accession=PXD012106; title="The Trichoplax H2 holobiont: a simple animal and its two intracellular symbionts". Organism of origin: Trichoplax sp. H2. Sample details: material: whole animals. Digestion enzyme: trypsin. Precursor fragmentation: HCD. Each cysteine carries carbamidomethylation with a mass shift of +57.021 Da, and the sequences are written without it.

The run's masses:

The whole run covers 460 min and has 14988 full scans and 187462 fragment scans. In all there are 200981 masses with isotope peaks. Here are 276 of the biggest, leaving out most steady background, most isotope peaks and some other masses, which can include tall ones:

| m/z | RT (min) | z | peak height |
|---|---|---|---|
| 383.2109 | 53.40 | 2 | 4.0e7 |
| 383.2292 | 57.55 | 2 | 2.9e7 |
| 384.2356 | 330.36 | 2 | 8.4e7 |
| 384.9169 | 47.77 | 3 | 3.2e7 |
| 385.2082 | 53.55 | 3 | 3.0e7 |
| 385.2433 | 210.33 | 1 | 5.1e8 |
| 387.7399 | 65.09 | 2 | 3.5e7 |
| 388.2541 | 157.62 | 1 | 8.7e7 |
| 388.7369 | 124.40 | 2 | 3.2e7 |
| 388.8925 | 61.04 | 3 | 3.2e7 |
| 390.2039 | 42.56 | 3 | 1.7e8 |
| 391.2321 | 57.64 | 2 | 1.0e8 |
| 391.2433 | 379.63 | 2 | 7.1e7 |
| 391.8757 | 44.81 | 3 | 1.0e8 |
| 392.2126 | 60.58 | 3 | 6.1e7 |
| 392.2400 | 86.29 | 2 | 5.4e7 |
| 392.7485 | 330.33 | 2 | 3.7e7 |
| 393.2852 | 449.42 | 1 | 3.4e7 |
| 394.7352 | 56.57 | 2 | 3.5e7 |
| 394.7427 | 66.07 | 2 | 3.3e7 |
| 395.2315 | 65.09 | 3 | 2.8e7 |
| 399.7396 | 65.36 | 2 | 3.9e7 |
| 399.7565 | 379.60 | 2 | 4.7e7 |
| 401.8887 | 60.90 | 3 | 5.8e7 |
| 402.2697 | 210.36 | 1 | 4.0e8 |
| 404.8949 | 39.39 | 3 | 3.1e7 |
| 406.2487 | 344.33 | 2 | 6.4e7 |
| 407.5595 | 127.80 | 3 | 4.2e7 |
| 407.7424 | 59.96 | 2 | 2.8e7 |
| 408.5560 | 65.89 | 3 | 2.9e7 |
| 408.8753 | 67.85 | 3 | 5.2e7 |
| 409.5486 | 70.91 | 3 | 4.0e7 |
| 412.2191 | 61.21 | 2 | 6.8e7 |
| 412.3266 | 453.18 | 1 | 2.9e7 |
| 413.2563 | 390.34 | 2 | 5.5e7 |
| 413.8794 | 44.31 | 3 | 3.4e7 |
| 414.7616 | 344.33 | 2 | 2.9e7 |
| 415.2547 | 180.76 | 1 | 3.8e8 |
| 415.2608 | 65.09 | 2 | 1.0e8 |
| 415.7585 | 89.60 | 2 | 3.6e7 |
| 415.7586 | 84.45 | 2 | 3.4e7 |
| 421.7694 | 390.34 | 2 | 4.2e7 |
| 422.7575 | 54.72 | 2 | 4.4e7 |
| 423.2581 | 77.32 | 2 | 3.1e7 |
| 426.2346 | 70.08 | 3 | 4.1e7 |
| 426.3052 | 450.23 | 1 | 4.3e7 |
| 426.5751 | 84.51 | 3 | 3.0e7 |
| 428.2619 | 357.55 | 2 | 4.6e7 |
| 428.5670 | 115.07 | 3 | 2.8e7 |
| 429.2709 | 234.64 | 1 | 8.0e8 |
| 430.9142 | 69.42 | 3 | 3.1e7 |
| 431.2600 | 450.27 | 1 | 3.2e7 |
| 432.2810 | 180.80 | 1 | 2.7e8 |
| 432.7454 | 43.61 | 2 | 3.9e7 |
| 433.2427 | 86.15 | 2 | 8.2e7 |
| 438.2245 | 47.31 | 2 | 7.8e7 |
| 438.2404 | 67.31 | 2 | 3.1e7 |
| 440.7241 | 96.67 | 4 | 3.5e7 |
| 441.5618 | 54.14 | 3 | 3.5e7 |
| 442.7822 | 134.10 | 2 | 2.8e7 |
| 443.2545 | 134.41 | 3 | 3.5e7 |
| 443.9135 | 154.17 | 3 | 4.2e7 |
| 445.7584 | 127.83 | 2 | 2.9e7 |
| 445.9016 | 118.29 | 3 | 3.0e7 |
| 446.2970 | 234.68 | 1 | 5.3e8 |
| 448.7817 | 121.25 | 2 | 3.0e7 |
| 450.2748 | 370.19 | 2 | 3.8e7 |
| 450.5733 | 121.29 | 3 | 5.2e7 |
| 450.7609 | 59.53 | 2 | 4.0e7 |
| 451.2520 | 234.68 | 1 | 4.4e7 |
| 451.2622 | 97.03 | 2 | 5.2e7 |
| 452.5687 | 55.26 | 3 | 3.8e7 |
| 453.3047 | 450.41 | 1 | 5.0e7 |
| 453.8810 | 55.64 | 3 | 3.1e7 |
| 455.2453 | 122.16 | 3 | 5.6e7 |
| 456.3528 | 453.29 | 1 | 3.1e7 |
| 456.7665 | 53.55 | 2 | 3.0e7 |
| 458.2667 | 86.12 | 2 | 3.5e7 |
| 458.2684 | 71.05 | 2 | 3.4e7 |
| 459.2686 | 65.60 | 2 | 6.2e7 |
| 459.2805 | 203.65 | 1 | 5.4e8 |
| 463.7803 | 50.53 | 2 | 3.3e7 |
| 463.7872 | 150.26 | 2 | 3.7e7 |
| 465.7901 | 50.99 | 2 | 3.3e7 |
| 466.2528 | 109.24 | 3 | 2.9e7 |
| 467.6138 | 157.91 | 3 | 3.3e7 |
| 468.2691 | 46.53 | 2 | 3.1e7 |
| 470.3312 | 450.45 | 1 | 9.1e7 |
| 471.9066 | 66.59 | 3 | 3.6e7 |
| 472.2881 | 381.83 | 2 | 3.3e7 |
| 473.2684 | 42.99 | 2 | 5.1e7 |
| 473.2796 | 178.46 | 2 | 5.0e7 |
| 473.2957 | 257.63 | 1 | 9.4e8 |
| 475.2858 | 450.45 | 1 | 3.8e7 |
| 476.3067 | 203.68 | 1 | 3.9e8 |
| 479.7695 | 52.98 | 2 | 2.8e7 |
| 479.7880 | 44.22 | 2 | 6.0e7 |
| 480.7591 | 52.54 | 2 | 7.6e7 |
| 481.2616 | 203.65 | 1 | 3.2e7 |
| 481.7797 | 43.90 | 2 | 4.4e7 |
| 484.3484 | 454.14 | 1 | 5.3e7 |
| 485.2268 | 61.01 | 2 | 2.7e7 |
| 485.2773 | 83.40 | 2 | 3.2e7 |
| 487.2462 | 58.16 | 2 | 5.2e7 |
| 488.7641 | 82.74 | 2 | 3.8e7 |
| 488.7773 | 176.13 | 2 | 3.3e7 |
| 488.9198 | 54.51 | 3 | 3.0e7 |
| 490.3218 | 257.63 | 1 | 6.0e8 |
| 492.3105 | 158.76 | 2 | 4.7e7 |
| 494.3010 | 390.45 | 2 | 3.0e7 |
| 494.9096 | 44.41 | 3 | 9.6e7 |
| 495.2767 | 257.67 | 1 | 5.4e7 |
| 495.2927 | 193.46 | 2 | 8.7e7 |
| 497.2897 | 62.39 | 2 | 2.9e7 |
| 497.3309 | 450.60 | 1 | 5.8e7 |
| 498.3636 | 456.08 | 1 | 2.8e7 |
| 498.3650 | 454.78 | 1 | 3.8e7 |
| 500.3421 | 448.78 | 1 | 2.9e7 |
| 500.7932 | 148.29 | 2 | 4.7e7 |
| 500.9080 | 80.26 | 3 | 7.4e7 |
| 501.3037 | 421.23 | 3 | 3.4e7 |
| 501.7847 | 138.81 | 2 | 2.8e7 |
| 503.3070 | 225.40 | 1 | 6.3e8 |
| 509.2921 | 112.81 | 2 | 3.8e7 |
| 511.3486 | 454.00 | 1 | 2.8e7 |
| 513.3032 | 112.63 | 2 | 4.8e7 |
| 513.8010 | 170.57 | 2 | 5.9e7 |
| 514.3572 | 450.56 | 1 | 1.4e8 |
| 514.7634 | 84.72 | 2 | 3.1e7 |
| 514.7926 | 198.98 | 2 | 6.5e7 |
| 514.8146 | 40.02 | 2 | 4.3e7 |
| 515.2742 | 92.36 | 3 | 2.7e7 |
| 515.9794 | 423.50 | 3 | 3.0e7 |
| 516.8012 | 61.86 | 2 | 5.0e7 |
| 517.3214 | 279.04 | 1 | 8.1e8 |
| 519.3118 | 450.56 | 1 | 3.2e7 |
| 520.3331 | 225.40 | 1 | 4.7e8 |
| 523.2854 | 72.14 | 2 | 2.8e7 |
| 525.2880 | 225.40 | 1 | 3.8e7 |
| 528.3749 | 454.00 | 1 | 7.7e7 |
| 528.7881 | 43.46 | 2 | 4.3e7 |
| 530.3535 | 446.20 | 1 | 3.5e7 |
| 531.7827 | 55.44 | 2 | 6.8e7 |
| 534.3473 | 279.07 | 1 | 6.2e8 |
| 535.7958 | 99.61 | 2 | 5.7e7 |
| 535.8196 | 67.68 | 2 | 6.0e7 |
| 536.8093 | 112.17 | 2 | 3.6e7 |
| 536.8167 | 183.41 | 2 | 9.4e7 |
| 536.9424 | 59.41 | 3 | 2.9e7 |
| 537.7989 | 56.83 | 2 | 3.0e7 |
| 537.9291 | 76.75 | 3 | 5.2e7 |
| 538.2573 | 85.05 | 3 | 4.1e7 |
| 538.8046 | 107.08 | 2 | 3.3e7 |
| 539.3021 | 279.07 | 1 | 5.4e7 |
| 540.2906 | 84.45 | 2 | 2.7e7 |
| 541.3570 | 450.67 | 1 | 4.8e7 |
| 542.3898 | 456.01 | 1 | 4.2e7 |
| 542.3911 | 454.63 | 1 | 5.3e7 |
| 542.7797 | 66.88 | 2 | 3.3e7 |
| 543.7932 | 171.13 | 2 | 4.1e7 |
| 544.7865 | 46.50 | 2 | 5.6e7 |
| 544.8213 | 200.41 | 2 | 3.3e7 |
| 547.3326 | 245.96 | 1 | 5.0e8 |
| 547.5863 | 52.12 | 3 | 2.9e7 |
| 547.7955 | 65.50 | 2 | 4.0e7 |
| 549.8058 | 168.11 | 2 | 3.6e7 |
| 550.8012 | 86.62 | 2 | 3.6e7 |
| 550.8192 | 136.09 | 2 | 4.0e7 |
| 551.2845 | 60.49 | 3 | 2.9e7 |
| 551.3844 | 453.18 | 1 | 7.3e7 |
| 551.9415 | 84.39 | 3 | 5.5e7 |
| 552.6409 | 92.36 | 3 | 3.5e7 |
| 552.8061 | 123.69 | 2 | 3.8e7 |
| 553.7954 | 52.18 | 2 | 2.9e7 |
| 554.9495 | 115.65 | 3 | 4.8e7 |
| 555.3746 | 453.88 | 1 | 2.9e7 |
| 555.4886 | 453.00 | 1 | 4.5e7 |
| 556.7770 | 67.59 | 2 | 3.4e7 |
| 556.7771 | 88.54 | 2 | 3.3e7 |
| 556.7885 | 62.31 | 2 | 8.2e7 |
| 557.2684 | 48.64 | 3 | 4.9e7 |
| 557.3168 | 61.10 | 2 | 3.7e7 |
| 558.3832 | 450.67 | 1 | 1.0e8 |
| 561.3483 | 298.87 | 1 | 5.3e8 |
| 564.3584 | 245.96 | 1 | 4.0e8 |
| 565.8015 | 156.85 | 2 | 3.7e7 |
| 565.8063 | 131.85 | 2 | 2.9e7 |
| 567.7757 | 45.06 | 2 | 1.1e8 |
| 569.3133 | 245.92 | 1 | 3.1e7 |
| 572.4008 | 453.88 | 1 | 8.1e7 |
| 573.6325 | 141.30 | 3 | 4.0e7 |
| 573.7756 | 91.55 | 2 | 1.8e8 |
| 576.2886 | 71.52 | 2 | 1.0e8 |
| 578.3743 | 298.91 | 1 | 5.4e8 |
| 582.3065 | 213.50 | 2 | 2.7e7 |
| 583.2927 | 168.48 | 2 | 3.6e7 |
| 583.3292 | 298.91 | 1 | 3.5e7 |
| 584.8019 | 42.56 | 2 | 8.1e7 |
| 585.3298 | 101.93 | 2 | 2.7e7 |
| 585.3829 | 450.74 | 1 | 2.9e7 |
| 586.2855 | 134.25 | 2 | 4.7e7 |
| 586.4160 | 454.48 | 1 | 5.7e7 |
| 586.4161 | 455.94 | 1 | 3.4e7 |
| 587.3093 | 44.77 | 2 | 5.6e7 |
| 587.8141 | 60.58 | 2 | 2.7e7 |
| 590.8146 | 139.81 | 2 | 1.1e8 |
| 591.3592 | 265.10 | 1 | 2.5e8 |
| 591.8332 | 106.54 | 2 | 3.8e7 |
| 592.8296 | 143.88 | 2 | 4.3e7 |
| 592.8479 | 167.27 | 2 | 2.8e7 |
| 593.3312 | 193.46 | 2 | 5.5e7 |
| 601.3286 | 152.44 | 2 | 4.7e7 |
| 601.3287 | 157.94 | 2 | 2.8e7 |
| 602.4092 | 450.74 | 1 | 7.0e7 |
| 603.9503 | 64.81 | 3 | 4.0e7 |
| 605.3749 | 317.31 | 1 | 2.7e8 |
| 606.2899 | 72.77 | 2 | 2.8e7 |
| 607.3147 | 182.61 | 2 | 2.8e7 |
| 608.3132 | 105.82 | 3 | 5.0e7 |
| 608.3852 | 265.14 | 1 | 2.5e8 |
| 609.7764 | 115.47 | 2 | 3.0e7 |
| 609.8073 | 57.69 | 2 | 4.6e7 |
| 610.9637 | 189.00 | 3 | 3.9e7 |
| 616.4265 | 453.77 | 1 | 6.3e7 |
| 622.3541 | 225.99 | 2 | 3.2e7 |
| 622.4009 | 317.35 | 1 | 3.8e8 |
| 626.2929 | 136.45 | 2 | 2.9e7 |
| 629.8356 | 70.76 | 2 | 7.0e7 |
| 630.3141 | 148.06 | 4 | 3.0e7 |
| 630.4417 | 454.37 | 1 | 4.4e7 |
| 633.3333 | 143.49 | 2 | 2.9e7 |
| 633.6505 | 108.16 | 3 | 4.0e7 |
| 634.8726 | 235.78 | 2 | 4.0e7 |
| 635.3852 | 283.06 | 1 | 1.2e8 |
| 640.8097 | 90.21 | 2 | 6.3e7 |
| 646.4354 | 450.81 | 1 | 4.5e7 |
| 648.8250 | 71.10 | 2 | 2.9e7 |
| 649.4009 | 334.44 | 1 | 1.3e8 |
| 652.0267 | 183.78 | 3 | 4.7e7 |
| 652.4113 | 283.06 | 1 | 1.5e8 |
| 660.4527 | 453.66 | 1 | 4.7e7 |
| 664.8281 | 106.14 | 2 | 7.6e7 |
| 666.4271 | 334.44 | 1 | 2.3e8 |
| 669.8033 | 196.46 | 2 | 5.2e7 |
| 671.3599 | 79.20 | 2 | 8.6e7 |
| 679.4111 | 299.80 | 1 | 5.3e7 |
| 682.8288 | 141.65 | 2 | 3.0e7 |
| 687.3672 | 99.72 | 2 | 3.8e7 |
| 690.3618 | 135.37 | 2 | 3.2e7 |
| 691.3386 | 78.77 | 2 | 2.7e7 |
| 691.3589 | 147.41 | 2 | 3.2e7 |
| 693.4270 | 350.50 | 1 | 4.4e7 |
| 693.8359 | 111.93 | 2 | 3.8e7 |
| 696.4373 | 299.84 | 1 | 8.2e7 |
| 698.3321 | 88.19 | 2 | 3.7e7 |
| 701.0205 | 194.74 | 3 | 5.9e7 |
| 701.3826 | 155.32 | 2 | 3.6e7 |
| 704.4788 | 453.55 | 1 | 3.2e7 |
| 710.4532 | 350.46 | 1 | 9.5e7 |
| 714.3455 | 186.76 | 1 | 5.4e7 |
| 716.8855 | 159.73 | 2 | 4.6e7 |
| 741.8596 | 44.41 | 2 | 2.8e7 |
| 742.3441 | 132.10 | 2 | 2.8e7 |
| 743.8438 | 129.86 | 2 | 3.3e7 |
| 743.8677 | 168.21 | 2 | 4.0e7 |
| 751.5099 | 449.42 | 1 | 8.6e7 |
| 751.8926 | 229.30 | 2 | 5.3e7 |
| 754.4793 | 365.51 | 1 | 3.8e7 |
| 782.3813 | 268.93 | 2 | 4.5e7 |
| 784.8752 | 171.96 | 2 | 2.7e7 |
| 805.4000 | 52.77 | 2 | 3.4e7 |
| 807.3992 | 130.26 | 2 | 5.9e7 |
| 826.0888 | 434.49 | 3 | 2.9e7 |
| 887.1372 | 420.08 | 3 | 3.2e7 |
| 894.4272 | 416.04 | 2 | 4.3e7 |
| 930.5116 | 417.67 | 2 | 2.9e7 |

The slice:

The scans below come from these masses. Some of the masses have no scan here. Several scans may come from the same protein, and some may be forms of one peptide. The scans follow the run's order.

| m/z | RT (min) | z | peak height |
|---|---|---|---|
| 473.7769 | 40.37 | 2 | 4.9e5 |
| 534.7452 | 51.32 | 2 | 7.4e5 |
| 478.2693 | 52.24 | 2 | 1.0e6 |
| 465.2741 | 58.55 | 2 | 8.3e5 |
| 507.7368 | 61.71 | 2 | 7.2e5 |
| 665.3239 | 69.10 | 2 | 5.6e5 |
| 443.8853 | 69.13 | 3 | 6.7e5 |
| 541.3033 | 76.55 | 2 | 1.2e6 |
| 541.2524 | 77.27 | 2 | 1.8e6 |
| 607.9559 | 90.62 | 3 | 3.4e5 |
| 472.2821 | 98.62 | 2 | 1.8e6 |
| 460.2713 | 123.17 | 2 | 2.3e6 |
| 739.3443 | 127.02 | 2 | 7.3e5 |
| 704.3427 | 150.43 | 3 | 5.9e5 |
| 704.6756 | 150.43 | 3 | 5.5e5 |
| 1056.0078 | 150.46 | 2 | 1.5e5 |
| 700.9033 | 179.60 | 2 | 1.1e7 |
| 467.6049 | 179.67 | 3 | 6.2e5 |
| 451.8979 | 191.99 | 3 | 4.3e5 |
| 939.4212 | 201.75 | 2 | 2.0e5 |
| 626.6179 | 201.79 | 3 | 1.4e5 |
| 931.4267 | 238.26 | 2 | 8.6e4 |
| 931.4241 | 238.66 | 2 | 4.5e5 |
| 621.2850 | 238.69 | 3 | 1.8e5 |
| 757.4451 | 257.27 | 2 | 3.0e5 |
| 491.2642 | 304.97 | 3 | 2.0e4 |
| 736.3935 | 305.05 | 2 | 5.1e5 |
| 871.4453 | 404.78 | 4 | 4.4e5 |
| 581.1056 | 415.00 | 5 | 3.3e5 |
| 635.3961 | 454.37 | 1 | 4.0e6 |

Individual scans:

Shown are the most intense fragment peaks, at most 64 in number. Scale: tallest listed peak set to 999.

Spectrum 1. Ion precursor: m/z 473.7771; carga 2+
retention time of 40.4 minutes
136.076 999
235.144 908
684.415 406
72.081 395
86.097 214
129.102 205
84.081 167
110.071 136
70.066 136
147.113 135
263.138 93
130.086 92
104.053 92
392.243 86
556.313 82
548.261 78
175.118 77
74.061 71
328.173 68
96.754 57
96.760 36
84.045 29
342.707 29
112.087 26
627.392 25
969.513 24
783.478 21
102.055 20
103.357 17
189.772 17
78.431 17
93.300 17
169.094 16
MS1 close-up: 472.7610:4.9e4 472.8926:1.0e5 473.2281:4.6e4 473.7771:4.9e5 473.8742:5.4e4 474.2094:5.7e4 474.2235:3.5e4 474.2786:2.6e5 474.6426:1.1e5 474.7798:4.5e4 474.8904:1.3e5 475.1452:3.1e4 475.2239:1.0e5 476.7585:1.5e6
Likeliest peptide: YVGNRPIK [95%]
Source protein: RNA-binding protein 42 (TRIADDRAFT_7323, B3RIJ6, Trichoplax adhaerens)
Labelled peaks:
  70.066 imm. P
  72.081 imm. V
  84.081 imm. K-NH3
  86.097 imm. L/I
  112.087 imm. R-NH3
  129.102 y1-H2O+
  130.086 y1-NH3+
  136.076 imm. Y
  147.113 y1+
  235.144 a2+
  263.138 b2+
  328.173 GNR internal
  342.707 y6++
  392.243 y7++
  627.392 y5+
  684.415 y6+
  783.478 y7+

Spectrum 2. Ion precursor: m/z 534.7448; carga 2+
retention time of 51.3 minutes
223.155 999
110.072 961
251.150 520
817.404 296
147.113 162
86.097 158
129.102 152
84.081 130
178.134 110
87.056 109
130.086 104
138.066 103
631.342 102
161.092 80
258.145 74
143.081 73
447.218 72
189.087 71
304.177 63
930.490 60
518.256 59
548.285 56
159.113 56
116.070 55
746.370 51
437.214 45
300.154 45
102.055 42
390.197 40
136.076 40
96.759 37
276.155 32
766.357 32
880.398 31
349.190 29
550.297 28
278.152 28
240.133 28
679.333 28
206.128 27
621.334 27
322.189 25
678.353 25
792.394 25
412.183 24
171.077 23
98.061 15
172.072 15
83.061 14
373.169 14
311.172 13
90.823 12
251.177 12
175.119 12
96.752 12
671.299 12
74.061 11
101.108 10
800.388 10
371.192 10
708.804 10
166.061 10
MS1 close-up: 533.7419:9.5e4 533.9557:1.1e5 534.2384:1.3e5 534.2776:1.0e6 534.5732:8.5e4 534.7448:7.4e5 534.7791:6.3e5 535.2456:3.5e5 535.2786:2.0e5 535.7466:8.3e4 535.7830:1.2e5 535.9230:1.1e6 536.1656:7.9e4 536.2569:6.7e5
Likeliest peptide: STNSMAQAMK [90%]
Source protein: Charged multivesicular body protein 2a (TRIADDRAFT_50029, B3RS79, Trichoplax adhaerens)
Labelled peaks:
  74.061 imm. T
  84.081 imm. K-NH3
  87.056 imm. N
  101.108 imm. K
  129.102 y1-H2O+
  130.086 y1-NH3+
  147.113 y1+
  161.092 a2+
  171.077 b2-H2O+
  189.087 b2+
  278.152 y2+
  349.190 y3+
  548.285 y5+
  766.357 y7+
  880.398 y8+
Looks chimeric with: HIADLAGNEK/2 at m/z 534.28, with b2+ 251.150, y2+ 276.155, b3+ 322.189, y3+ 390.197, b4+ 437.214, y4+ 447.218, y5+ 518.256, b5+ 550.297, b6+ 621.334, y6+ 631.342, b7+ 678.353, y7+ 746.370, b8+ 792.394, y8+ 817.404, y9+ 930.490

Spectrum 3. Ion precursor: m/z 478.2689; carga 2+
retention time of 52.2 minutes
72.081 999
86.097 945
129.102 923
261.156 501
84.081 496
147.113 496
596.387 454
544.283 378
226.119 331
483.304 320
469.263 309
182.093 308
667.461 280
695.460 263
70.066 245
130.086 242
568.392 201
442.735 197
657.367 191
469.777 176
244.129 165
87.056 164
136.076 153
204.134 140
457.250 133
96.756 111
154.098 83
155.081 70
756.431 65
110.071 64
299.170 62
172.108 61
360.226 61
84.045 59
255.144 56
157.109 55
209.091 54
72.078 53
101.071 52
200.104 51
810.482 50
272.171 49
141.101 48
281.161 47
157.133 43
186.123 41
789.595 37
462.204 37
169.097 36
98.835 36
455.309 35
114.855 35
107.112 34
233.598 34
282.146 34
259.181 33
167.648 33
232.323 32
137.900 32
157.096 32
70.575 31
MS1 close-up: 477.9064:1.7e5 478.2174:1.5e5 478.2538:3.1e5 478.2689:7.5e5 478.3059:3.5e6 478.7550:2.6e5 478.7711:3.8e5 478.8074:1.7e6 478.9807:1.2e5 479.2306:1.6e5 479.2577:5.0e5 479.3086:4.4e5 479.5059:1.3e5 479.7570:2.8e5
Likeliest peptide: QAVISGQPR [98%]
Source protein: serine C-palmitoyltransferase (TRIADDRAFT_30228, B3S6J9, Trichoplax adhaerens)
Labelled peaks:
  70.066 imm. P
  72.081 imm. V
  84.045 imm. Q-NH3
  86.097 imm. L/I
  101.071 a1+
  157.109 y1-H2O+
  172.108 a2+
  182.093 b2-H2O+
  200.104 b2+
  255.144 y2-NH3+
  272.171 y2+
  281.161 b3-H2O+
  282.146 b3-NH3+
  299.170 b3+
  457.250 y4+
  469.263 precursor-H2O++
  544.283 y5+
  657.367 y6+
  756.431 y7+

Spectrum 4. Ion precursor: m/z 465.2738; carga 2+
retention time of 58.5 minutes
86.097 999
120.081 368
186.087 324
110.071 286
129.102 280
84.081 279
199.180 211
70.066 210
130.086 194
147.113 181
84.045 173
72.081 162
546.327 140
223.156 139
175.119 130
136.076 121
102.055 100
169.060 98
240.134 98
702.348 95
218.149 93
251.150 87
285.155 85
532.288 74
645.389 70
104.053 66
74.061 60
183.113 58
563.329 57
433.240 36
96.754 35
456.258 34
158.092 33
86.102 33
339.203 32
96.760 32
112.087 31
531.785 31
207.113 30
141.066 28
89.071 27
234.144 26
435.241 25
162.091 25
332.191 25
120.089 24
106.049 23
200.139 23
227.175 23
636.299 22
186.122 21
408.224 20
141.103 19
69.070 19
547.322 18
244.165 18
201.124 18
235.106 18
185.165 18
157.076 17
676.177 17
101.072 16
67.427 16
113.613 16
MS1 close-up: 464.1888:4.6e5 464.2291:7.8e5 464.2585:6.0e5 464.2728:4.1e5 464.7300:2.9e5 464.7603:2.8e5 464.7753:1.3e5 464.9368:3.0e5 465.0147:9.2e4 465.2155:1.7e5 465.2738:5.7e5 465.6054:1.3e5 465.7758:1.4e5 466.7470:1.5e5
Likeliest peptide: ANVVITNAK [99%]
Source protein: Translation machinery-associated protein 16 (TRIADDRAFT_54603, B3RSH9, Trichoplax adhaerens)
Labelled peaks:
  72.081 imm. V
  74.061 imm. T
  84.081 imm. K-NH3
  86.097 imm. L/I
  129.102 y1-H2O+
  130.086 y1-NH3+
  147.113 y1+
  158.092 a2+
  169.060 b2-NH3+
  186.087 b2+
  200.139 y2-H2O+
  201.124 y2-NH3+
  218.149 y2+
  285.155 b3+
  332.191 y3+
  433.240 y4+
  546.327 y5+
  645.389 y6+

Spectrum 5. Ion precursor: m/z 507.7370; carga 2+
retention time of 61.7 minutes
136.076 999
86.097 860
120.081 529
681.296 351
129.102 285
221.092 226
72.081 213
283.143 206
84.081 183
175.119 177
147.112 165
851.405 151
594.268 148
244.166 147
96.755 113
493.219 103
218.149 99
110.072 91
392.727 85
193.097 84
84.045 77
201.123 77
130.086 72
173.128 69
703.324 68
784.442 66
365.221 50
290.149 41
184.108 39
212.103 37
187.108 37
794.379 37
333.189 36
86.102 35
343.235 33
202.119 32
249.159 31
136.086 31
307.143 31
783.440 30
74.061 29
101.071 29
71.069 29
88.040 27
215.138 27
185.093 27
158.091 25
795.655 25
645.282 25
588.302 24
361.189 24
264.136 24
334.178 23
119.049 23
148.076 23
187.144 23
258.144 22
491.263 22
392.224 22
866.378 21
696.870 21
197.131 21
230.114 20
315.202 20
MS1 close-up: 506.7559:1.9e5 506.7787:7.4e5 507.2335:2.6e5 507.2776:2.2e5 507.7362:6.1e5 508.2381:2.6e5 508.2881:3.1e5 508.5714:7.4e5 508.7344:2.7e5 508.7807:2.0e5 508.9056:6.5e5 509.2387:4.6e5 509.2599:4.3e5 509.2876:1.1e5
Likeliest peptide: YGLSTCASR [99%]
Source protein: serine C-palmitoyltransferase (TRIADDRAFT_30228, B3S6J9, Trichoplax adhaerens)
Labelled peaks:
  74.061 imm. T
  86.097 imm. L/I
  136.076 imm. Y
  158.091 y1-NH3+
  173.128 LS-CO internal
  175.119 y1+
  193.097 a2+
  201.123 LS internal
  221.092 b2+
  258.144 GLS internal
  333.189 y3+
  334.178 b3+
  493.219 y4+
  594.268 y5+
  681.296 y6+
  794.379 y7+
  851.405 y8+

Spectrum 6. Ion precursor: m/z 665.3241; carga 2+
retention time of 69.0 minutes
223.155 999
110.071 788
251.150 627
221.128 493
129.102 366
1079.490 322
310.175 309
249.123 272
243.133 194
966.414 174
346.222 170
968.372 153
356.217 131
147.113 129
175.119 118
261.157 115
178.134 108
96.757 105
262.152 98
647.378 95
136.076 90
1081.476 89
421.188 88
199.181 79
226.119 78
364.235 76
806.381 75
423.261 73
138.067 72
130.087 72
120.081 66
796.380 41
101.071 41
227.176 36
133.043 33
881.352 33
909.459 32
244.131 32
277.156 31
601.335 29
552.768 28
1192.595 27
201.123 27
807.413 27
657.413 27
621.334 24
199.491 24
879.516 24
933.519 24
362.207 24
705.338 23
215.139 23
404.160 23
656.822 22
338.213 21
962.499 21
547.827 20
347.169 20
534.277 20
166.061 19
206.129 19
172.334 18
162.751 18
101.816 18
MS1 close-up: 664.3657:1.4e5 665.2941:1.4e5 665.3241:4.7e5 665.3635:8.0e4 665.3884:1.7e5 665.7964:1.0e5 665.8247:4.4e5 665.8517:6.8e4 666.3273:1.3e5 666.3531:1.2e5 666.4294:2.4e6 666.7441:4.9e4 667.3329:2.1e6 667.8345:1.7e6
Likeliest peptide: HILCTGNLCNK [99%]
Source protein: Vacuolar protein sorting-associated protein 29 (TRIADDRAFT_59735, B3S6A4, Trichoplax adhaerens)
Labelled peaks:
  110.071 imm. H
  129.102 y1-H2O+
  130.087 y1-NH3+
  133.043 imm. C(cam)
  147.113 y1+
  199.181 IL-CO internal
  223.155 a2+
  227.176 IL internal
  244.131 y2-NH3+
  251.150 b2+
  261.157 y2+
  346.222 b3-H2O+
  364.235 b3+
  404.160 y3-NH3+
  421.188 y3+
  534.277 y4+
  656.822 precursor-NH3++
  705.338 y6+
  796.380 b7+
  806.381 y7+
  909.459 b8+
  966.414 y8+
  1079.490 y9+
  1192.595 y10+

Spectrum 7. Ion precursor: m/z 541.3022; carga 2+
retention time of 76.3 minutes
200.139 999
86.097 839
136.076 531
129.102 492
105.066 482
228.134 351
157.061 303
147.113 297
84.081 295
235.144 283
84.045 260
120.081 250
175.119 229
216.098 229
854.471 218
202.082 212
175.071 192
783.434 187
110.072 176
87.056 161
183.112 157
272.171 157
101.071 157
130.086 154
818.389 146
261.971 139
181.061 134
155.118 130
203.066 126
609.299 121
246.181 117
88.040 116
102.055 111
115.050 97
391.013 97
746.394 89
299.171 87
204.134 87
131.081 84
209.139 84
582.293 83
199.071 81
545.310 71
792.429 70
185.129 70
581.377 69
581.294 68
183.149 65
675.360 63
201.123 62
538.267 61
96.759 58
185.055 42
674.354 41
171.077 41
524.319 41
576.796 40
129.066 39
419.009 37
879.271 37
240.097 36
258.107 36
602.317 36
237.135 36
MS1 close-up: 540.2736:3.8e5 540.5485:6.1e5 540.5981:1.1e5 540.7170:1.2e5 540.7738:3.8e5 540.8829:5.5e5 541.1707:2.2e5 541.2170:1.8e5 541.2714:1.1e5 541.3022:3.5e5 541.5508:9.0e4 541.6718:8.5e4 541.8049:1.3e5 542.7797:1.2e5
Likeliest peptide: NLASDVHVVK [99%]
Source protein: Vacuolar protein sorting-associated protein 29 (TRIADDRAFT_59735, B3S6A4, Trichoplax adhaerens)
Labelled peaks:
  84.081 imm. K-NH3
  86.097 imm. L/I
  87.056 a1+
  88.040 imm. D
  110.072 imm. H
  129.102 y1-H2O+
  130.086 y1-NH3+
  147.113 y1+
  200.139 a2+
  228.134 b2+
  246.181 y2+
  299.171 b3+
  581.377 y5+
  783.434 y7+
  854.471 y8+

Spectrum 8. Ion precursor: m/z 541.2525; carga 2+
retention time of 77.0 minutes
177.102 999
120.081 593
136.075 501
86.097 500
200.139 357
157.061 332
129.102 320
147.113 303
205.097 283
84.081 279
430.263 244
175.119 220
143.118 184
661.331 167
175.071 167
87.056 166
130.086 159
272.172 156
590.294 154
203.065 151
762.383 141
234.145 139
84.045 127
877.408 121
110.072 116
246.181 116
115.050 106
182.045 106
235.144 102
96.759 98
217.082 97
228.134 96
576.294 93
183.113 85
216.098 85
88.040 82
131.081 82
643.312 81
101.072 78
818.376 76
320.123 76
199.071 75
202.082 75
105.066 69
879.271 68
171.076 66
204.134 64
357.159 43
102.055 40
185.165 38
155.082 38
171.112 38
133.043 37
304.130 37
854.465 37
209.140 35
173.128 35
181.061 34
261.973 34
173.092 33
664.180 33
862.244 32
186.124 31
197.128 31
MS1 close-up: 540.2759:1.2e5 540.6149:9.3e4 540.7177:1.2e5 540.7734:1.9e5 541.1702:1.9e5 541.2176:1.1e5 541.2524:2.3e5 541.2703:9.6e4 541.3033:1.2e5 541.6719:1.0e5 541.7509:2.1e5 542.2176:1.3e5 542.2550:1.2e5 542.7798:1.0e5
Likeliest peptide: GFDTACPVSK [99%]
Source protein: Oxaloacetate tautomerase FAHD1, mitochondrial (TRIADDRAFT_51068, B3SB72, Trichoplax adhaerens)
Labelled peaks:
  84.081 imm. K-NH3
  88.040 imm. D
  120.081 imm. F
  129.102 y1-H2O+
  130.086 y1-NH3+
  133.043 imm. C(cam)
  147.113 y1+
  177.102 a2+
  205.097 b2+
  234.145 y2+
  320.123 b3+
  357.159 CPV internal
  430.263 y4+
  590.294 y5+
  643.312 y6-H2O+
  661.331 y6+
  762.383 y7+
  877.408 y8+

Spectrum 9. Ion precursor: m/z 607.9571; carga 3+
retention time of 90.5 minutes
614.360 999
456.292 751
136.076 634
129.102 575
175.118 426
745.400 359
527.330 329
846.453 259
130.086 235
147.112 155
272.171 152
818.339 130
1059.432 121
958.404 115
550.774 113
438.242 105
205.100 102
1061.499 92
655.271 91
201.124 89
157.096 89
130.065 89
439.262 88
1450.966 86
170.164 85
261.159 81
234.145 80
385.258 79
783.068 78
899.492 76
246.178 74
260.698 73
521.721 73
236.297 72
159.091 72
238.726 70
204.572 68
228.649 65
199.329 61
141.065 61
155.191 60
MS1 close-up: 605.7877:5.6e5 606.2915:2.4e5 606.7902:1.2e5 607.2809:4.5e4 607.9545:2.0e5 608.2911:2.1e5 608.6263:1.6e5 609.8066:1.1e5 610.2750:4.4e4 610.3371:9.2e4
Likeliest peptide: ANSHSSAYSATMSAPIAR [90%]
Source protein: serine C-palmitoyltransferase (TRIADDRAFT_30228, B3S6J9, Trichoplax adhaerens)
Labelled peaks:
  136.076 imm. Y
  175.118 y1+
  228.649 y4++
  439.262 y4-NH3+
  456.292 y4+
  527.330 y5+
  614.360 y6+
  655.271 b7+
  745.400 y7+
  818.339 b8+
  846.453 y8+
  958.404 b10-H2O+

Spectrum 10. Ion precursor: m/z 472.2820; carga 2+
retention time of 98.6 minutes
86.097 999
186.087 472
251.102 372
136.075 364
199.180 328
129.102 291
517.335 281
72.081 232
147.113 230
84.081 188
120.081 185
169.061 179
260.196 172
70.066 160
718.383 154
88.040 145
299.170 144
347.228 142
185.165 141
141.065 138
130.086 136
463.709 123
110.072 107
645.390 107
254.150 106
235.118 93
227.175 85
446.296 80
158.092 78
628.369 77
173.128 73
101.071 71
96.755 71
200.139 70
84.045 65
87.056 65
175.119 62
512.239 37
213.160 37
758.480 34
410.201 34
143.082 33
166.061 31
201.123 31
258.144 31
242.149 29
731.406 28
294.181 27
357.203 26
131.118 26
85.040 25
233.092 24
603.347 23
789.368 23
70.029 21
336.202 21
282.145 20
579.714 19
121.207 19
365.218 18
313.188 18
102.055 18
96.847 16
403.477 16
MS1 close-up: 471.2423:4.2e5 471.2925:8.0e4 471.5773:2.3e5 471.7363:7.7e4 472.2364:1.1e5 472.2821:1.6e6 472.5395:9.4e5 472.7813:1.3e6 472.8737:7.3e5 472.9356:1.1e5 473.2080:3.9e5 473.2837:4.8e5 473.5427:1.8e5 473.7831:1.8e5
Likeliest peptide: ANLQAVSLK [99%]
Source protein: Charged multivesicular body protein 2a (TRIADDRAFT_50029, B3RS79, Trichoplax adhaerens)
Labelled peaks:
  72.081 imm. V
  84.045 imm. Q-NH3
  84.081 imm. K-NH3
  86.097 imm. L/I
  87.056 imm. N
  101.071 imm. Q
  129.102 y1-H2O+
  130.086 y1-NH3+
  147.113 y1+
  158.092 a2+
  169.061 b2-NH3+
  173.128 SL-CO internal
  186.087 b2+
  201.123 SL internal
  242.149 LQ internal
  258.144 AVS internal
  260.196 y2+
  282.145 b3-NH3+
  299.170 b3+
  313.188 LQA internal
  347.228 y3+
  410.201 b4-NH3+
  446.296 y4+
  517.335 y5+
  628.369 y6-NH3+
  645.390 y6+
  758.480 y7+

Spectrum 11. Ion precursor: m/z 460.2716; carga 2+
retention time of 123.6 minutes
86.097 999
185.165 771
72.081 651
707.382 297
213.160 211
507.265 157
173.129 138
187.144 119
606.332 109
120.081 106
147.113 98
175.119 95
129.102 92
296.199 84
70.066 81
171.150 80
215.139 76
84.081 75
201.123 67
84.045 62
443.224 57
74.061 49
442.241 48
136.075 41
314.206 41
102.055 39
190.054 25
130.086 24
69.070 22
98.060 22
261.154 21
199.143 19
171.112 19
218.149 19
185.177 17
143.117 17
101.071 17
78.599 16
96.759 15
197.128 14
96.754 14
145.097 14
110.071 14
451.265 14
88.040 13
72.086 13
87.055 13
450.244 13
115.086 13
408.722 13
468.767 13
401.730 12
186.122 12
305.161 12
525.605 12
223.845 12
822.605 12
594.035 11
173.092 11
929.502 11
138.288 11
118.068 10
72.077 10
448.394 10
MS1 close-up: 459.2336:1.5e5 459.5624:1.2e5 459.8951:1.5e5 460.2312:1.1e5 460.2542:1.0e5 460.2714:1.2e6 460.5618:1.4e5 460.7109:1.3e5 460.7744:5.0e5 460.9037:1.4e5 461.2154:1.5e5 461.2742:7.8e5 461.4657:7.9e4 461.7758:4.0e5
Likeliest peptide: VITVGQFR [95%]
Source protein: Vacuolar protein sorting-associated protein 29 (TRIADDRAFT_59735, B3S6A4, Trichoplax adhaerens)
Labelled peaks:
  72.081 imm. V
  74.061 imm. T
  84.045 imm. Q-NH3
  86.097 imm. L/I
  101.071 imm. Q
  120.081 imm. F
  173.129 TV-CO internal
  175.119 y1+
  185.165 a2+
  187.144 IT-CO internal
  197.128 IT-H2O internal
  201.123 TV internal
  213.160 b2+
  215.139 IT internal
  296.199 b3-H2O+
  305.161 y2-NH3+
  314.206 b3+
  401.730 y7-H2O++
  450.244 y3+
  451.265 precursor-H2O++
  507.265 y4+
  606.332 y5+
  707.382 y6+

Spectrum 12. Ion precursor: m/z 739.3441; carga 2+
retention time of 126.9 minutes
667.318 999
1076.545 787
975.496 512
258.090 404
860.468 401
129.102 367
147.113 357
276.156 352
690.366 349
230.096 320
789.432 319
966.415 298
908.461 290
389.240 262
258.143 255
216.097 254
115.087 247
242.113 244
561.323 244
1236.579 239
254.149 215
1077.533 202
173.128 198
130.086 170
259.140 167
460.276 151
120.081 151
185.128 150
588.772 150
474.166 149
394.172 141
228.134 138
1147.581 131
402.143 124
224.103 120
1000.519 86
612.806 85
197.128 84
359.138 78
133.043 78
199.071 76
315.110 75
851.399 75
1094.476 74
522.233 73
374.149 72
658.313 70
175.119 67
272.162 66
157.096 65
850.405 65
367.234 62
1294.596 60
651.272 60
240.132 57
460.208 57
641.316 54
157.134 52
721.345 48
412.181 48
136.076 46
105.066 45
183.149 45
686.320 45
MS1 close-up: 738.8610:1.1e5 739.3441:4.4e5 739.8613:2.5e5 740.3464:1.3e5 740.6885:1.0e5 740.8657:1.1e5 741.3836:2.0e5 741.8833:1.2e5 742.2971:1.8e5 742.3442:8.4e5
Likeliest peptide: SGPCTDAVETAIEK [99%]
Source protein: serine C-palmitoyltransferase (TRIADDRAFT_30228, B3S6J9, Trichoplax adhaerens)
Labelled peaks:
  129.102 y1-H2O+
  130.086 y1-NH3+
  133.043 imm. C(cam)
  147.113 y1+
  224.103 b3-H2O+
  230.096 PC-CO internal
  242.113 b3+
  258.090 PC internal
  258.143 y2-H2O+
  276.156 y2+
  315.110 GPC internal
  359.138 PCT internal
  374.149 a4+
  389.240 y3+
  402.143 b4+
  460.276 y4+
  474.166 PCTD internal
  561.323 y5+
  658.313 y12-H2O++
  667.318 y12++
  690.366 y6+
  789.432 y7+
  860.468 y8+
  975.496 y9+
  1076.545 y10+
  1236.579 y11+
Looks chimeric with: IASIQDSLESCQK/2 at m/z 739.86, with b2+ 185.128, b3+ 272.162, y4+ 522.233, y5+ 651.272, y8+ 966.415, y9+ 1094.476, y11+ 1294.596

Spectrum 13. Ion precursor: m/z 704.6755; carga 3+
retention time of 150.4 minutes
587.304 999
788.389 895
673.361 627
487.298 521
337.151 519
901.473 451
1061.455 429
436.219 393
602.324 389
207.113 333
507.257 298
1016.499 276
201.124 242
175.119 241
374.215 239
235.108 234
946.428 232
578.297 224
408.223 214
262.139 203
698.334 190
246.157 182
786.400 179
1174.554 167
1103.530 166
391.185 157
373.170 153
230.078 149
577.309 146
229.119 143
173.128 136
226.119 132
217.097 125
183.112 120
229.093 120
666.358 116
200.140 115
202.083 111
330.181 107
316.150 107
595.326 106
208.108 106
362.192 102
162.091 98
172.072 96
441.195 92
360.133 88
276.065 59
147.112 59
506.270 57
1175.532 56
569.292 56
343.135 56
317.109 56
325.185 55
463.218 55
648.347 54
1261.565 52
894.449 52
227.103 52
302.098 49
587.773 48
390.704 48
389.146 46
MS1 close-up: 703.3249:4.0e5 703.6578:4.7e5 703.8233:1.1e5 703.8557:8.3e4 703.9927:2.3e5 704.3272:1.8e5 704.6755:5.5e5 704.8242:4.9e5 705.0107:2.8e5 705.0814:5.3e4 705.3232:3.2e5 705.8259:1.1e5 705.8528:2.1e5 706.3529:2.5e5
Likeliest peptide: QPQVAAAGGGGNSDLDADLQAR as its M+1 isotope [98%]
Source protein: Charged multivesicular body protein 2a (TRIADDRAFT_50029, B3RS79, Trichoplax adhaerens)
Labelled peaks:
  172.072 GN internal
  175.119 y1+
  201.124 DL-CO internal
  202.083 NS internal
  208.108 b2-H2O+
  226.119 b2+
  229.093 GGN internal
  229.119 DL internal
  246.157 y2+
  302.098 DAD internal
  316.150 SDL internal
  317.109 NSD internal
  325.185 PQV internal
  337.151 b3-NH3+
  374.215 y3+
  436.219 b4-NH3+
  487.298 y4+
  506.270 b5-H2O+
  507.257 b5-NH3+
  577.309 b6-H2O+
  578.297 b6-NH3+
  595.326 b6+
  602.324 y5+
  648.347 b7-H2O+
  666.358 b7+
  673.361 y6+
  698.334 precursor-H2O+++
  788.389 y7+
  894.449 b11+
  901.473 y8+
  1016.499 y9+
  1103.530 y10+

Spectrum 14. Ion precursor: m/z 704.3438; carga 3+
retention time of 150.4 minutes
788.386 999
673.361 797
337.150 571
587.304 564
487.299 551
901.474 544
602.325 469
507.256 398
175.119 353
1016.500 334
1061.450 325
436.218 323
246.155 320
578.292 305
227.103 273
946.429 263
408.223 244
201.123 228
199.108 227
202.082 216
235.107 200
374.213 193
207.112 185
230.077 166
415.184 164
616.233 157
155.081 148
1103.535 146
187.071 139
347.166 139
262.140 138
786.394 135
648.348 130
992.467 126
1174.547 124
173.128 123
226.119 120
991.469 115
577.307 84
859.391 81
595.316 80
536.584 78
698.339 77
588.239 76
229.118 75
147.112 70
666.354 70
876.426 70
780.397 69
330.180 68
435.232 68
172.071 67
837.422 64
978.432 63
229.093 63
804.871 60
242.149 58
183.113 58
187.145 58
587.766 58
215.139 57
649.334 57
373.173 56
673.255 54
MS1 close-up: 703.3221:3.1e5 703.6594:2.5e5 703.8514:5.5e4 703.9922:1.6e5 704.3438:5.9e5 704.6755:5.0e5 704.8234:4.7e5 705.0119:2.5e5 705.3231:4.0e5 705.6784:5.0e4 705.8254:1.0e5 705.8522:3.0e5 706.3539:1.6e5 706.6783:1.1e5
Likeliest peptide: QPQVAAAGGGGNSDLDADLQAR [99%]
Source protein: Charged multivesicular body protein 2a (TRIADDRAFT_50029, B3RS79, Trichoplax adhaerens)
Labelled peaks:
  172.071 GN internal
  175.119 y1+
  187.071 DA internal
  201.123 DL-CO internal
  202.082 NS internal
  226.119 b2+
  229.093 GGN internal
  229.118 DL internal
  242.149 LQ internal
  246.155 y2+
  337.150 b3-NH3+
  374.213 y3+
  415.184 DLDA internal
  435.232 b4-H2O+
  436.218 b4-NH3+
  487.299 y4+
  507.256 b5-NH3+
  577.307 b6-H2O+
  578.292 b6-NH3+
  595.316 b6+
  602.325 y5+
  648.348 b7-H2O+
  649.334 b7-NH3+
  666.354 b7+
  673.361 y6+
  698.339 precursor-H2O+++
  780.397 b9+
  788.386 y7+
  837.422 b10+
  876.426 b11-H2O+
  901.474 y8+
  991.469 b12-NH3+
  992.467 b12-NH3+ M+1
  1016.500 y9+
  1103.535 y10+
Looks chimeric with: FSLDCAQPVEDK/2 at m/z 704.82, with y1+ 147.112, b2+ 235.107, y2+ 262.140, y5+ 587.304, y7+ 786.394, y8+ 946.429, y9+ 1061.450, y10+ 1174.547

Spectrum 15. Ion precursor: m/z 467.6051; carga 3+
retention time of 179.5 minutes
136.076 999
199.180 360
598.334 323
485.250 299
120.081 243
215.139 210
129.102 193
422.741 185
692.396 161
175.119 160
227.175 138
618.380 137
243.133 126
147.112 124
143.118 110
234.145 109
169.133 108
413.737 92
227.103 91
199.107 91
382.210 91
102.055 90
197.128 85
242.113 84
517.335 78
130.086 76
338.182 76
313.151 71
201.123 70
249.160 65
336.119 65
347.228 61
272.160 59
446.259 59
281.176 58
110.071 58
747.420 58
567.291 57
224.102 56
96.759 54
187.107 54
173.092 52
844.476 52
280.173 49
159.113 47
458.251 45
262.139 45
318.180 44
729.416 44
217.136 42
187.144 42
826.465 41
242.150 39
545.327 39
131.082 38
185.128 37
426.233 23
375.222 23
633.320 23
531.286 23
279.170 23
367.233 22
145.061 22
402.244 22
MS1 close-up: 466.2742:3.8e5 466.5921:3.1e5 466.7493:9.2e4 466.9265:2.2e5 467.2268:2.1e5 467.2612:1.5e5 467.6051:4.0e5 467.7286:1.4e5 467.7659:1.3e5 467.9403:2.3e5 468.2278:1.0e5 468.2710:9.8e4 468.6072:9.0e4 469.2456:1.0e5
Likeliest peptide: LIATSAPETGLLSK [99%]
Source protein: Isochorismatase-like domain-containing protein (TRIADDRAFT_20253, B3RI67, Trichoplax adhaerens)
Labelled peaks:
  102.055 imm. E
  129.102 y1-H2O+
  130.086 y1-NH3+
  147.112 y1+
  199.180 a2+
  227.175 b2+
  234.145 y2+
  272.160 TGL internal
  347.228 y3+
  413.737 y8-H2O++
  422.741 y8++
  517.335 y5+
  618.380 y6+
  729.416 y7-H2O+
  747.420 y7+
  826.465 y8-H2O+
  844.476 y8+

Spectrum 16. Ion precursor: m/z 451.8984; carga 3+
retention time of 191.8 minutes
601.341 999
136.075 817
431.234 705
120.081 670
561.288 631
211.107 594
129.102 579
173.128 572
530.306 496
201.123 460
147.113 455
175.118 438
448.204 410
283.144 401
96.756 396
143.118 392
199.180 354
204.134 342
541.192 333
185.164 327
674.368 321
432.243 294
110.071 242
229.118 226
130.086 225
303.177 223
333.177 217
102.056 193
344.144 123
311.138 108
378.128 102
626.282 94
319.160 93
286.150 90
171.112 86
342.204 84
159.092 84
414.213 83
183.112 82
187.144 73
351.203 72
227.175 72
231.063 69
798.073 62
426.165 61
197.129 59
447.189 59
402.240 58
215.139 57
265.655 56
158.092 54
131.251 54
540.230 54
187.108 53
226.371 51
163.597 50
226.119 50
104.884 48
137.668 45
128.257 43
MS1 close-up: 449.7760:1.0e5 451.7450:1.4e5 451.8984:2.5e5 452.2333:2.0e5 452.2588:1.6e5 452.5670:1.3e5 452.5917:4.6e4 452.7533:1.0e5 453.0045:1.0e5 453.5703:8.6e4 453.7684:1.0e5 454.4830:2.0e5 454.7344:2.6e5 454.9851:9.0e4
Likeliest peptide: YFDDIVAVQQR [99%]
Source protein: Isochorismatase-like domain-containing protein (TRIADDRAFT_20253, B3RI67, Trichoplax adhaerens)
Labelled peaks:
  120.081 imm. F
  136.075 imm. Y
  158.092 y1-NH3+
  175.118 y1+
  265.655 y4++
  283.144 a2+
  286.150 y2-NH3+
  303.177 y2+
  311.138 b2+
  344.144 DDI internal
  378.128 FDD internal
  414.213 y3-NH3+
  426.165 b3+
  431.234 y3+
  530.306 y4+
  541.192 b4+
  601.341 y5+

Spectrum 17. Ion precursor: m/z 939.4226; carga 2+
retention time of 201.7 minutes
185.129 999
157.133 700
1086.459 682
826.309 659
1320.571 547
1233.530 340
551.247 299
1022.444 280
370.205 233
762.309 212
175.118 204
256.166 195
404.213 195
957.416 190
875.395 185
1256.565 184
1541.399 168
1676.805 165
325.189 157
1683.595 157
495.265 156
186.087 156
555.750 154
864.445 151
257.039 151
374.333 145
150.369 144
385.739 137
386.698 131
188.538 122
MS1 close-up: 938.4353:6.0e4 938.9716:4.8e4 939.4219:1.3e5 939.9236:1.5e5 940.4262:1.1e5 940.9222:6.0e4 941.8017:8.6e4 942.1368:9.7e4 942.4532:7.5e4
Likeliest peptide: LAANSTSFFLCDM[+15.9949]QEK [99%]
Source protein: Isochorismatase-like domain-containing protein (TRIADDRAFT_20253, B3RI67, Trichoplax adhaerens)
Labelled peaks:
  157.133 a2+
  185.129 b2+
  186.087 AN internal
  256.166 b3+
  370.205 b4+
  404.213 y3+
  495.265 SFFL internal
  551.247 y4+
  762.309 y6-CH4SO+
  826.309 y6+
  875.395 y7-CH4SO+
  1086.459 y8+
  1233.530 y9+
  1256.565 y10-CH4SO+
  1320.571 y10+

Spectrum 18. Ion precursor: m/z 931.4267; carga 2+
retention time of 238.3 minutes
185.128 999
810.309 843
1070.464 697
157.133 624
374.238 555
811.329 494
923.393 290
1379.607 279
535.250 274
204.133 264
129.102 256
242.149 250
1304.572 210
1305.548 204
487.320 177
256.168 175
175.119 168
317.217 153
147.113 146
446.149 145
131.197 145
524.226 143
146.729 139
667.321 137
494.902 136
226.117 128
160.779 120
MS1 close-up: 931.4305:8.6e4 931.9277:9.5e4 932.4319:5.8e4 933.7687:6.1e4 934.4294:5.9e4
Compared with scan 17, this peptide measures about 15.99 Da lighter. The peaks in common include scan 17's b2+ and b3+. Shifted by that mass: scan 17's y4+ to 535.250, y6+ to 810.309, y8+ to 1070.464, y10+ to 1304.572.
Likeliest peptide: LAANSTSFFLCDMQEK [99%]
Source protein: Isochorismatase-like domain-containing protein (TRIADDRAFT_20253, B3RI67, Trichoplax adhaerens)
Labelled peaks:
  129.102 y1-H2O+
  147.113 y1+
  157.133 a2+
  185.128 b2+
  256.168 b3+
  535.250 y4+
  810.309 y6+
  923.393 y7+
  1070.464 y8+
  1304.572 y10+

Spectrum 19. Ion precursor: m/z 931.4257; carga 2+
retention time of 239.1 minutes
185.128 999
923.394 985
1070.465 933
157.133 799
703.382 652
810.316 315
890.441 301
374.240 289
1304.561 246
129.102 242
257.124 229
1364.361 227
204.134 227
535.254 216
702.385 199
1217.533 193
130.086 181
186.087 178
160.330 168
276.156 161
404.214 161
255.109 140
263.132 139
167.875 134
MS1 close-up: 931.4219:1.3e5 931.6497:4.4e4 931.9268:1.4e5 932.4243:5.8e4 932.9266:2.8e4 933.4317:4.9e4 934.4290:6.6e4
The same precursor as scan 18. The peaks in common include that scan's b2+, y4+, y6+, y7+, y8+ and y10+.
Likeliest peptide: LAANSTSFFLCDMQEK [99%]
Source protein: Isochorismatase-like domain-containing protein (TRIADDRAFT_20253, B3RI67, Trichoplax adhaerens)
Labelled peaks:
  129.102 y1-H2O+
  130.086 y1-NH3+
  157.133 a2+
  185.128 b2+
  186.087 AN internal
  257.124 AAN internal
  276.156 y2+
  404.214 y3+
  535.254 y4+
  810.316 y6+
  923.394 y7+
  1070.465 y8+
  1217.533 y9+
  1304.561 y10+

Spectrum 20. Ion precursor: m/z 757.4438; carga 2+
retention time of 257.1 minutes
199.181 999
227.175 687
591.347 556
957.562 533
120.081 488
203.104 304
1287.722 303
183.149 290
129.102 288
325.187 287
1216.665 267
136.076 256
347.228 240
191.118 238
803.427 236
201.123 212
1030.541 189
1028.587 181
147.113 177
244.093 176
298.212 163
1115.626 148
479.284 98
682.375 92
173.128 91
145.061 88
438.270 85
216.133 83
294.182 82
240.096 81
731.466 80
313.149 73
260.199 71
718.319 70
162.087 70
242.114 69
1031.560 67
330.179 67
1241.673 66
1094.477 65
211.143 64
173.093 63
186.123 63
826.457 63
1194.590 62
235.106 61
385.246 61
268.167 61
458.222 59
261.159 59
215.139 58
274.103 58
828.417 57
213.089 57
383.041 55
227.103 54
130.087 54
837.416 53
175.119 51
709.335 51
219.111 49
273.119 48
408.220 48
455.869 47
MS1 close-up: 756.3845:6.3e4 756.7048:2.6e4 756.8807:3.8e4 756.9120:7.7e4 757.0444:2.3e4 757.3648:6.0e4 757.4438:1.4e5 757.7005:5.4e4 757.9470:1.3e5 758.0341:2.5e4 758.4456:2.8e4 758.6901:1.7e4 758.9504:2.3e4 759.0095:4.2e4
Compared with scan 15, the neutral mass is about 113.08 Da heavier. The peaks in common include scan 15's b2+. Shifted by that mass, divided by the ion's charge: scan 15's y1+ to 260.199 (y2+ here), y2+ to 347.228 (y3+ here), y6+ to 731.466 (y7+ here), y8+ to 957.562 (y9+ here), y8++ to 479.284 (y9++ here).
Likeliest peptide: LIATSAPETGLLSKL [99%]
Source protein: Isochorismatase-like domain-containing protein (TRIADDRAFT_20253, B3RI67, Trichoplax adhaerens)
Labelled peaks:
  199.181 a2+
  227.175 b2+
  260.199 y2+
  298.212 b3+
  347.228 y3+
  385.246 TGLL internal
  479.284 y9++
  731.466 y7+
  957.562 y9+
  1028.587 y10+
  1115.626 y11+
  1216.665 y12+
  1287.722 y13+

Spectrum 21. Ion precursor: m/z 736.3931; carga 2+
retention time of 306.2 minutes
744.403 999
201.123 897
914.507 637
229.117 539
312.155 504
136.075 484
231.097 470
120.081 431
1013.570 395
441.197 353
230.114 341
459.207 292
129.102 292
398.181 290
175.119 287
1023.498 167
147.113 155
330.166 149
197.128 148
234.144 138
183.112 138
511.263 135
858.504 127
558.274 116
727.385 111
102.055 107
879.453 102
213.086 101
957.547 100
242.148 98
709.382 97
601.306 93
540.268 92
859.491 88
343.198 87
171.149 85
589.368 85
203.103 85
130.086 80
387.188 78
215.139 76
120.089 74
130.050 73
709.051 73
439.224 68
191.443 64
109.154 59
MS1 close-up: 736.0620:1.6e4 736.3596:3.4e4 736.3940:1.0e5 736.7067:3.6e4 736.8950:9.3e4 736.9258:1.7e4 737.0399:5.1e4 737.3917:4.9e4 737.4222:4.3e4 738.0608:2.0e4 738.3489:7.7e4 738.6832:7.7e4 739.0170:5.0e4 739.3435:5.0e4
Likeliest peptide: DLTEVGLPWNISK [99%]
Source protein: Oxaloacetate tautomerase FAHD1, mitochondrial (TRIADDRAFT_51068, B3SB72, Trichoplax adhaerens)
Labelled peaks:
  102.055 imm. E
  129.102 y1-H2O+
  130.086 y1-NH3+
  147.113 y1+
  197.128 LT-H2O internal
  201.123 a2+
  203.103 TE-CO internal
  213.086 TE-H2O internal
  215.139 LT internal
  229.117 b2+
  231.097 TE internal
  234.144 y2+
  312.155 b3-H2O+
  330.166 b3+
  387.188 TEVG internal
  398.181 PWN internal
  441.197 b4-H2O+
  459.207 b4+
  511.263 LPWN internal
  540.268 b5-H2O+
  558.274 b5+
  727.385 precursor-H2O++
  744.403 y6+
  914.507 y8+
  1013.570 y9+

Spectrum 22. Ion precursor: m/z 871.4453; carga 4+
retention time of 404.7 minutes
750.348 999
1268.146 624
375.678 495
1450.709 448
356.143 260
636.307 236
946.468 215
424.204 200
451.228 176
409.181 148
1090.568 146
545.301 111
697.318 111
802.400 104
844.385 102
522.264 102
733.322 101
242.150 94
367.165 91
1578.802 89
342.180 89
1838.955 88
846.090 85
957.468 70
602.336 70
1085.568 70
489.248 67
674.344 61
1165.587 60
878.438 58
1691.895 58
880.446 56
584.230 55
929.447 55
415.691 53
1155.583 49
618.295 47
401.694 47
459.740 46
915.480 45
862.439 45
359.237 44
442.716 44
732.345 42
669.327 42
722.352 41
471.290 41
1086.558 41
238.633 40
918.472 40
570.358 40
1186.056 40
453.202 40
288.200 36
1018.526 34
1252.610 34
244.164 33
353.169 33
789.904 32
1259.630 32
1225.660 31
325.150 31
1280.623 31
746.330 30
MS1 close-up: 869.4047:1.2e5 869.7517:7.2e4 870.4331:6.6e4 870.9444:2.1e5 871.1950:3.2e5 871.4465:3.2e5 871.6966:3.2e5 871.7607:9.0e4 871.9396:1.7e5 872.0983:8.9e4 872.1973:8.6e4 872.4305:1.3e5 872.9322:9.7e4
Likeliest peptide: HAAELNNPVPEEPMIFLKPTSSYIQEGEAIR as its M+2 isotope [99%]
Source protein: Oxaloacetate tautomerase FAHD1, mitochondrial (TRIADDRAFT_51068, B3SB72, Trichoplax adhaerens)
Labelled peaks:
  242.150 IQ internal
  288.200 y2+
  342.180 PMI internal
  356.143 PEE internal
  359.237 y3+
  367.165 b7-NH3++
  375.678 b7++
  409.181 b4+
  415.691 b8-NH3++
  424.204 b8++
  489.248 PMIF internal
  522.264 b5+
  545.301 y5+
  602.336 PMIFL internal
  618.295 b6-H2O+
  636.307 b6+
  674.344 y6+
  697.318 PEEPMI internal
  722.352 a7+
  732.345 b7-H2O+
  733.322 b7-NH3+
  750.348 b7+
  789.904 y14++
  802.400 y7+
  915.480 y8+
  918.472 a9+
  929.447 b9-NH3+
  946.468 b9+
  1090.568 y19++
  1165.587 y10+
  1252.610 y11+
  1259.630 y22-NH3++
  1268.146 y22++
  1450.709 y13+
  1578.802 y14+
  1691.895 y15+
  1838.955 y16+

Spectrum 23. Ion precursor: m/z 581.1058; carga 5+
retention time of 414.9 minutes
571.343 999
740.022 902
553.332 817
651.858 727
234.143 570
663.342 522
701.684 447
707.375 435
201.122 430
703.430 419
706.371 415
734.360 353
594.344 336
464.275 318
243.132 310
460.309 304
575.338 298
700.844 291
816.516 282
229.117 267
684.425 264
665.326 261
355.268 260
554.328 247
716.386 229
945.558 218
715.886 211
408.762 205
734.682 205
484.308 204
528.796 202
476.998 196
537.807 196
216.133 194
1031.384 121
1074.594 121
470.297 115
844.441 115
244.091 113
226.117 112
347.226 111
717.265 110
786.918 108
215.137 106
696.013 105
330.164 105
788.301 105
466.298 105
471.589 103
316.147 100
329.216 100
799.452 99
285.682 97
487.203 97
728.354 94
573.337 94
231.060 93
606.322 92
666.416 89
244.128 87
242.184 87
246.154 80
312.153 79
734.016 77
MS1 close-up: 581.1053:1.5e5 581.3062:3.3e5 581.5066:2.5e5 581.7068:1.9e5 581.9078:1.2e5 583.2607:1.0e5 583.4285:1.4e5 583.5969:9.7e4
Likeliest peptide: unidentified

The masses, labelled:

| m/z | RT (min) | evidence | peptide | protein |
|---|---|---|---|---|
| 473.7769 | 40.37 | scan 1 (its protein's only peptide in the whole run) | YVGNRPIK | RNA-binding protein 42 (B3RIJ6) (rests on one peptide) |
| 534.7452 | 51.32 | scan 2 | STNSMAQAMK | Charged multivesicular body protein 2a (B3RS79) |
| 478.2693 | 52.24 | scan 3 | QAVISGQPR | serine C-palmitoyltransferase (B3S6J9) |
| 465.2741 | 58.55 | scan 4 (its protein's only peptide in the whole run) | ANVVITNAK | Translation machinery-associated protein 16 (B3RSH9) (rests on one peptide) |
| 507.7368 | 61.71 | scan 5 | YGLSTCASR | serine C-palmitoyltransferase (B3S6J9) |
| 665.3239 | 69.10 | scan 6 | HILCTGNLCNK | Vacuolar protein sorting-associated protein 29 (B3S6A4) |
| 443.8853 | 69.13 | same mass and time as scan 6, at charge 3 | HILCTGNLCNK | Vacuolar protein sorting-associated protein 29 (B3S6A4) |
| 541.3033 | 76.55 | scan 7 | NLASDVHVVK | Vacuolar protein sorting-associated protein 29 (B3S6A4) |
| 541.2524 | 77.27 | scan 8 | GFDTACPVSK | Oxaloacetate tautomerase FAHD1, mitochondrial (B3SB72) |
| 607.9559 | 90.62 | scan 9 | ANSHSSAYSATMSAPIAR | serine C-palmitoyltransferase (B3S6J9) |
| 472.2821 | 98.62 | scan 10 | ANLQAVSLK | Charged multivesicular body protein 2a (B3RS79) |
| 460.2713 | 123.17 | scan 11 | VITVGQFR | Vacuolar protein sorting-associated protein 29 (B3S6A4) |
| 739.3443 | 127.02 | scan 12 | SGPCTDAVETAIEK | serine C-palmitoyltransferase (B3S6J9) |
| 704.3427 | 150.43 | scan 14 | QPQVAAAGGGGNSDLDADLQAR | Charged multivesicular body protein 2a (B3RS79) |
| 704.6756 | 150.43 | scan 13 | QPQVAAAGGGGNSDLDADLQAR as its M+1 isotope | Charged multivesicular body protein 2a (B3RS79) |
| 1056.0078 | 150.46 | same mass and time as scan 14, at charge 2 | QPQVAAAGGGGNSDLDADLQAR | Charged multivesicular body protein 2a (B3RS79) |
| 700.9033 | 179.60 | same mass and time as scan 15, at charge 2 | LIATSAPETGLLSK | Isochorismatase-like domain-containing protein (B3RI67) |
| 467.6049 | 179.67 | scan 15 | LIATSAPETGLLSK | Isochorismatase-like domain-containing protein (B3RI67) |
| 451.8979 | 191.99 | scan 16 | YFDDIVAVQQR | Isochorismatase-like domain-containing protein (B3RI67) |
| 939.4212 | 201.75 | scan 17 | LAANSTSFFLCDM[+15.9949]QEK | Isochorismatase-like domain-containing protein (B3RI67) |
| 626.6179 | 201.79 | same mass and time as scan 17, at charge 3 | LAANSTSFFLCDM[+15.9949]QEK | Isochorismatase-like domain-containing protein (B3RI67) |
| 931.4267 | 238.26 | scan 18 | LAANSTSFFLCDMQEK | Isochorismatase-like domain-containing protein (B3RI67) |
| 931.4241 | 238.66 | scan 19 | LAANSTSFFLCDMQEK | Isochorismatase-like domain-containing protein (B3RI67) |
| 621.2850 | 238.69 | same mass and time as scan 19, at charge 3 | LAANSTSFFLCDMQEK | Isochorismatase-like domain-containing protein (B3RI67) |
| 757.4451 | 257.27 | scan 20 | LIATSAPETGLLSKL | Isochorismatase-like domain-containing protein (B3RI67) |
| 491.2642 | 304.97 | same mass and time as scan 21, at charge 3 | DLTEVGLPWNISK | Oxaloacetate tautomerase FAHD1, mitochondrial (B3SB72) |
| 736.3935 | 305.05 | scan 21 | DLTEVGLPWNISK | Oxaloacetate tautomerase FAHD1, mitochondrial (B3SB72) |
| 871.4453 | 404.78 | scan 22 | HAAELNNPVPEEPMIFLKPTSSYIQEGEAIR as its M+2 isotope | Oxaloacetate tautomerase FAHD1, mitochondrial (B3SB72) |
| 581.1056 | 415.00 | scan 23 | not assigned | - |
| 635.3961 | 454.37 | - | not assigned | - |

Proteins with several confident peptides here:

- Scans 2, 10, 13 and 14: 3 peptides of Charged multivesicular body protein 2a (TRIADDRAFT_50029, B3RS79, Trichoplax adhaerens). These scans cover residues 83-91, 97-106 and 200-221 of its 228 residues.
- Scans 3, 5, 9 and 12: 4 peptides of serine C-palmitoyltransferase (TRIADDRAFT_30228, B3S6J9, Trichoplax adhaerens). These scans cover residues 182-204, 291-299 and 397-414 of its 538 residues.
- Scans 6, 7 and 11: 3 peptides of Vacuolar protein sorting-associated protein 29 (TRIADDRAFT_59735, B3S6A4, Trichoplax adhaerens). These scans cover residues 33-43, 51-60 and 74-81 of its 181 residues.
- Scans 8, 21 and 22: 3 peptides of Oxaloacetate tautomerase FAHD1, mitochondrial (TRIADDRAFT_51068, B3SB72, Trichoplax adhaerens). These scans cover residues 21-51 and 98-120 of its 207 residues.
- Scans 15, 16, 17, 18, 19 and 20: 4 peptides of Isochorismatase-like domain-containing protein (TRIADDRAFT_20253, B3RI67, Trichoplax adhaerens). These scans cover residues 11-26, 33-43 and 185-199 of its 199 residues.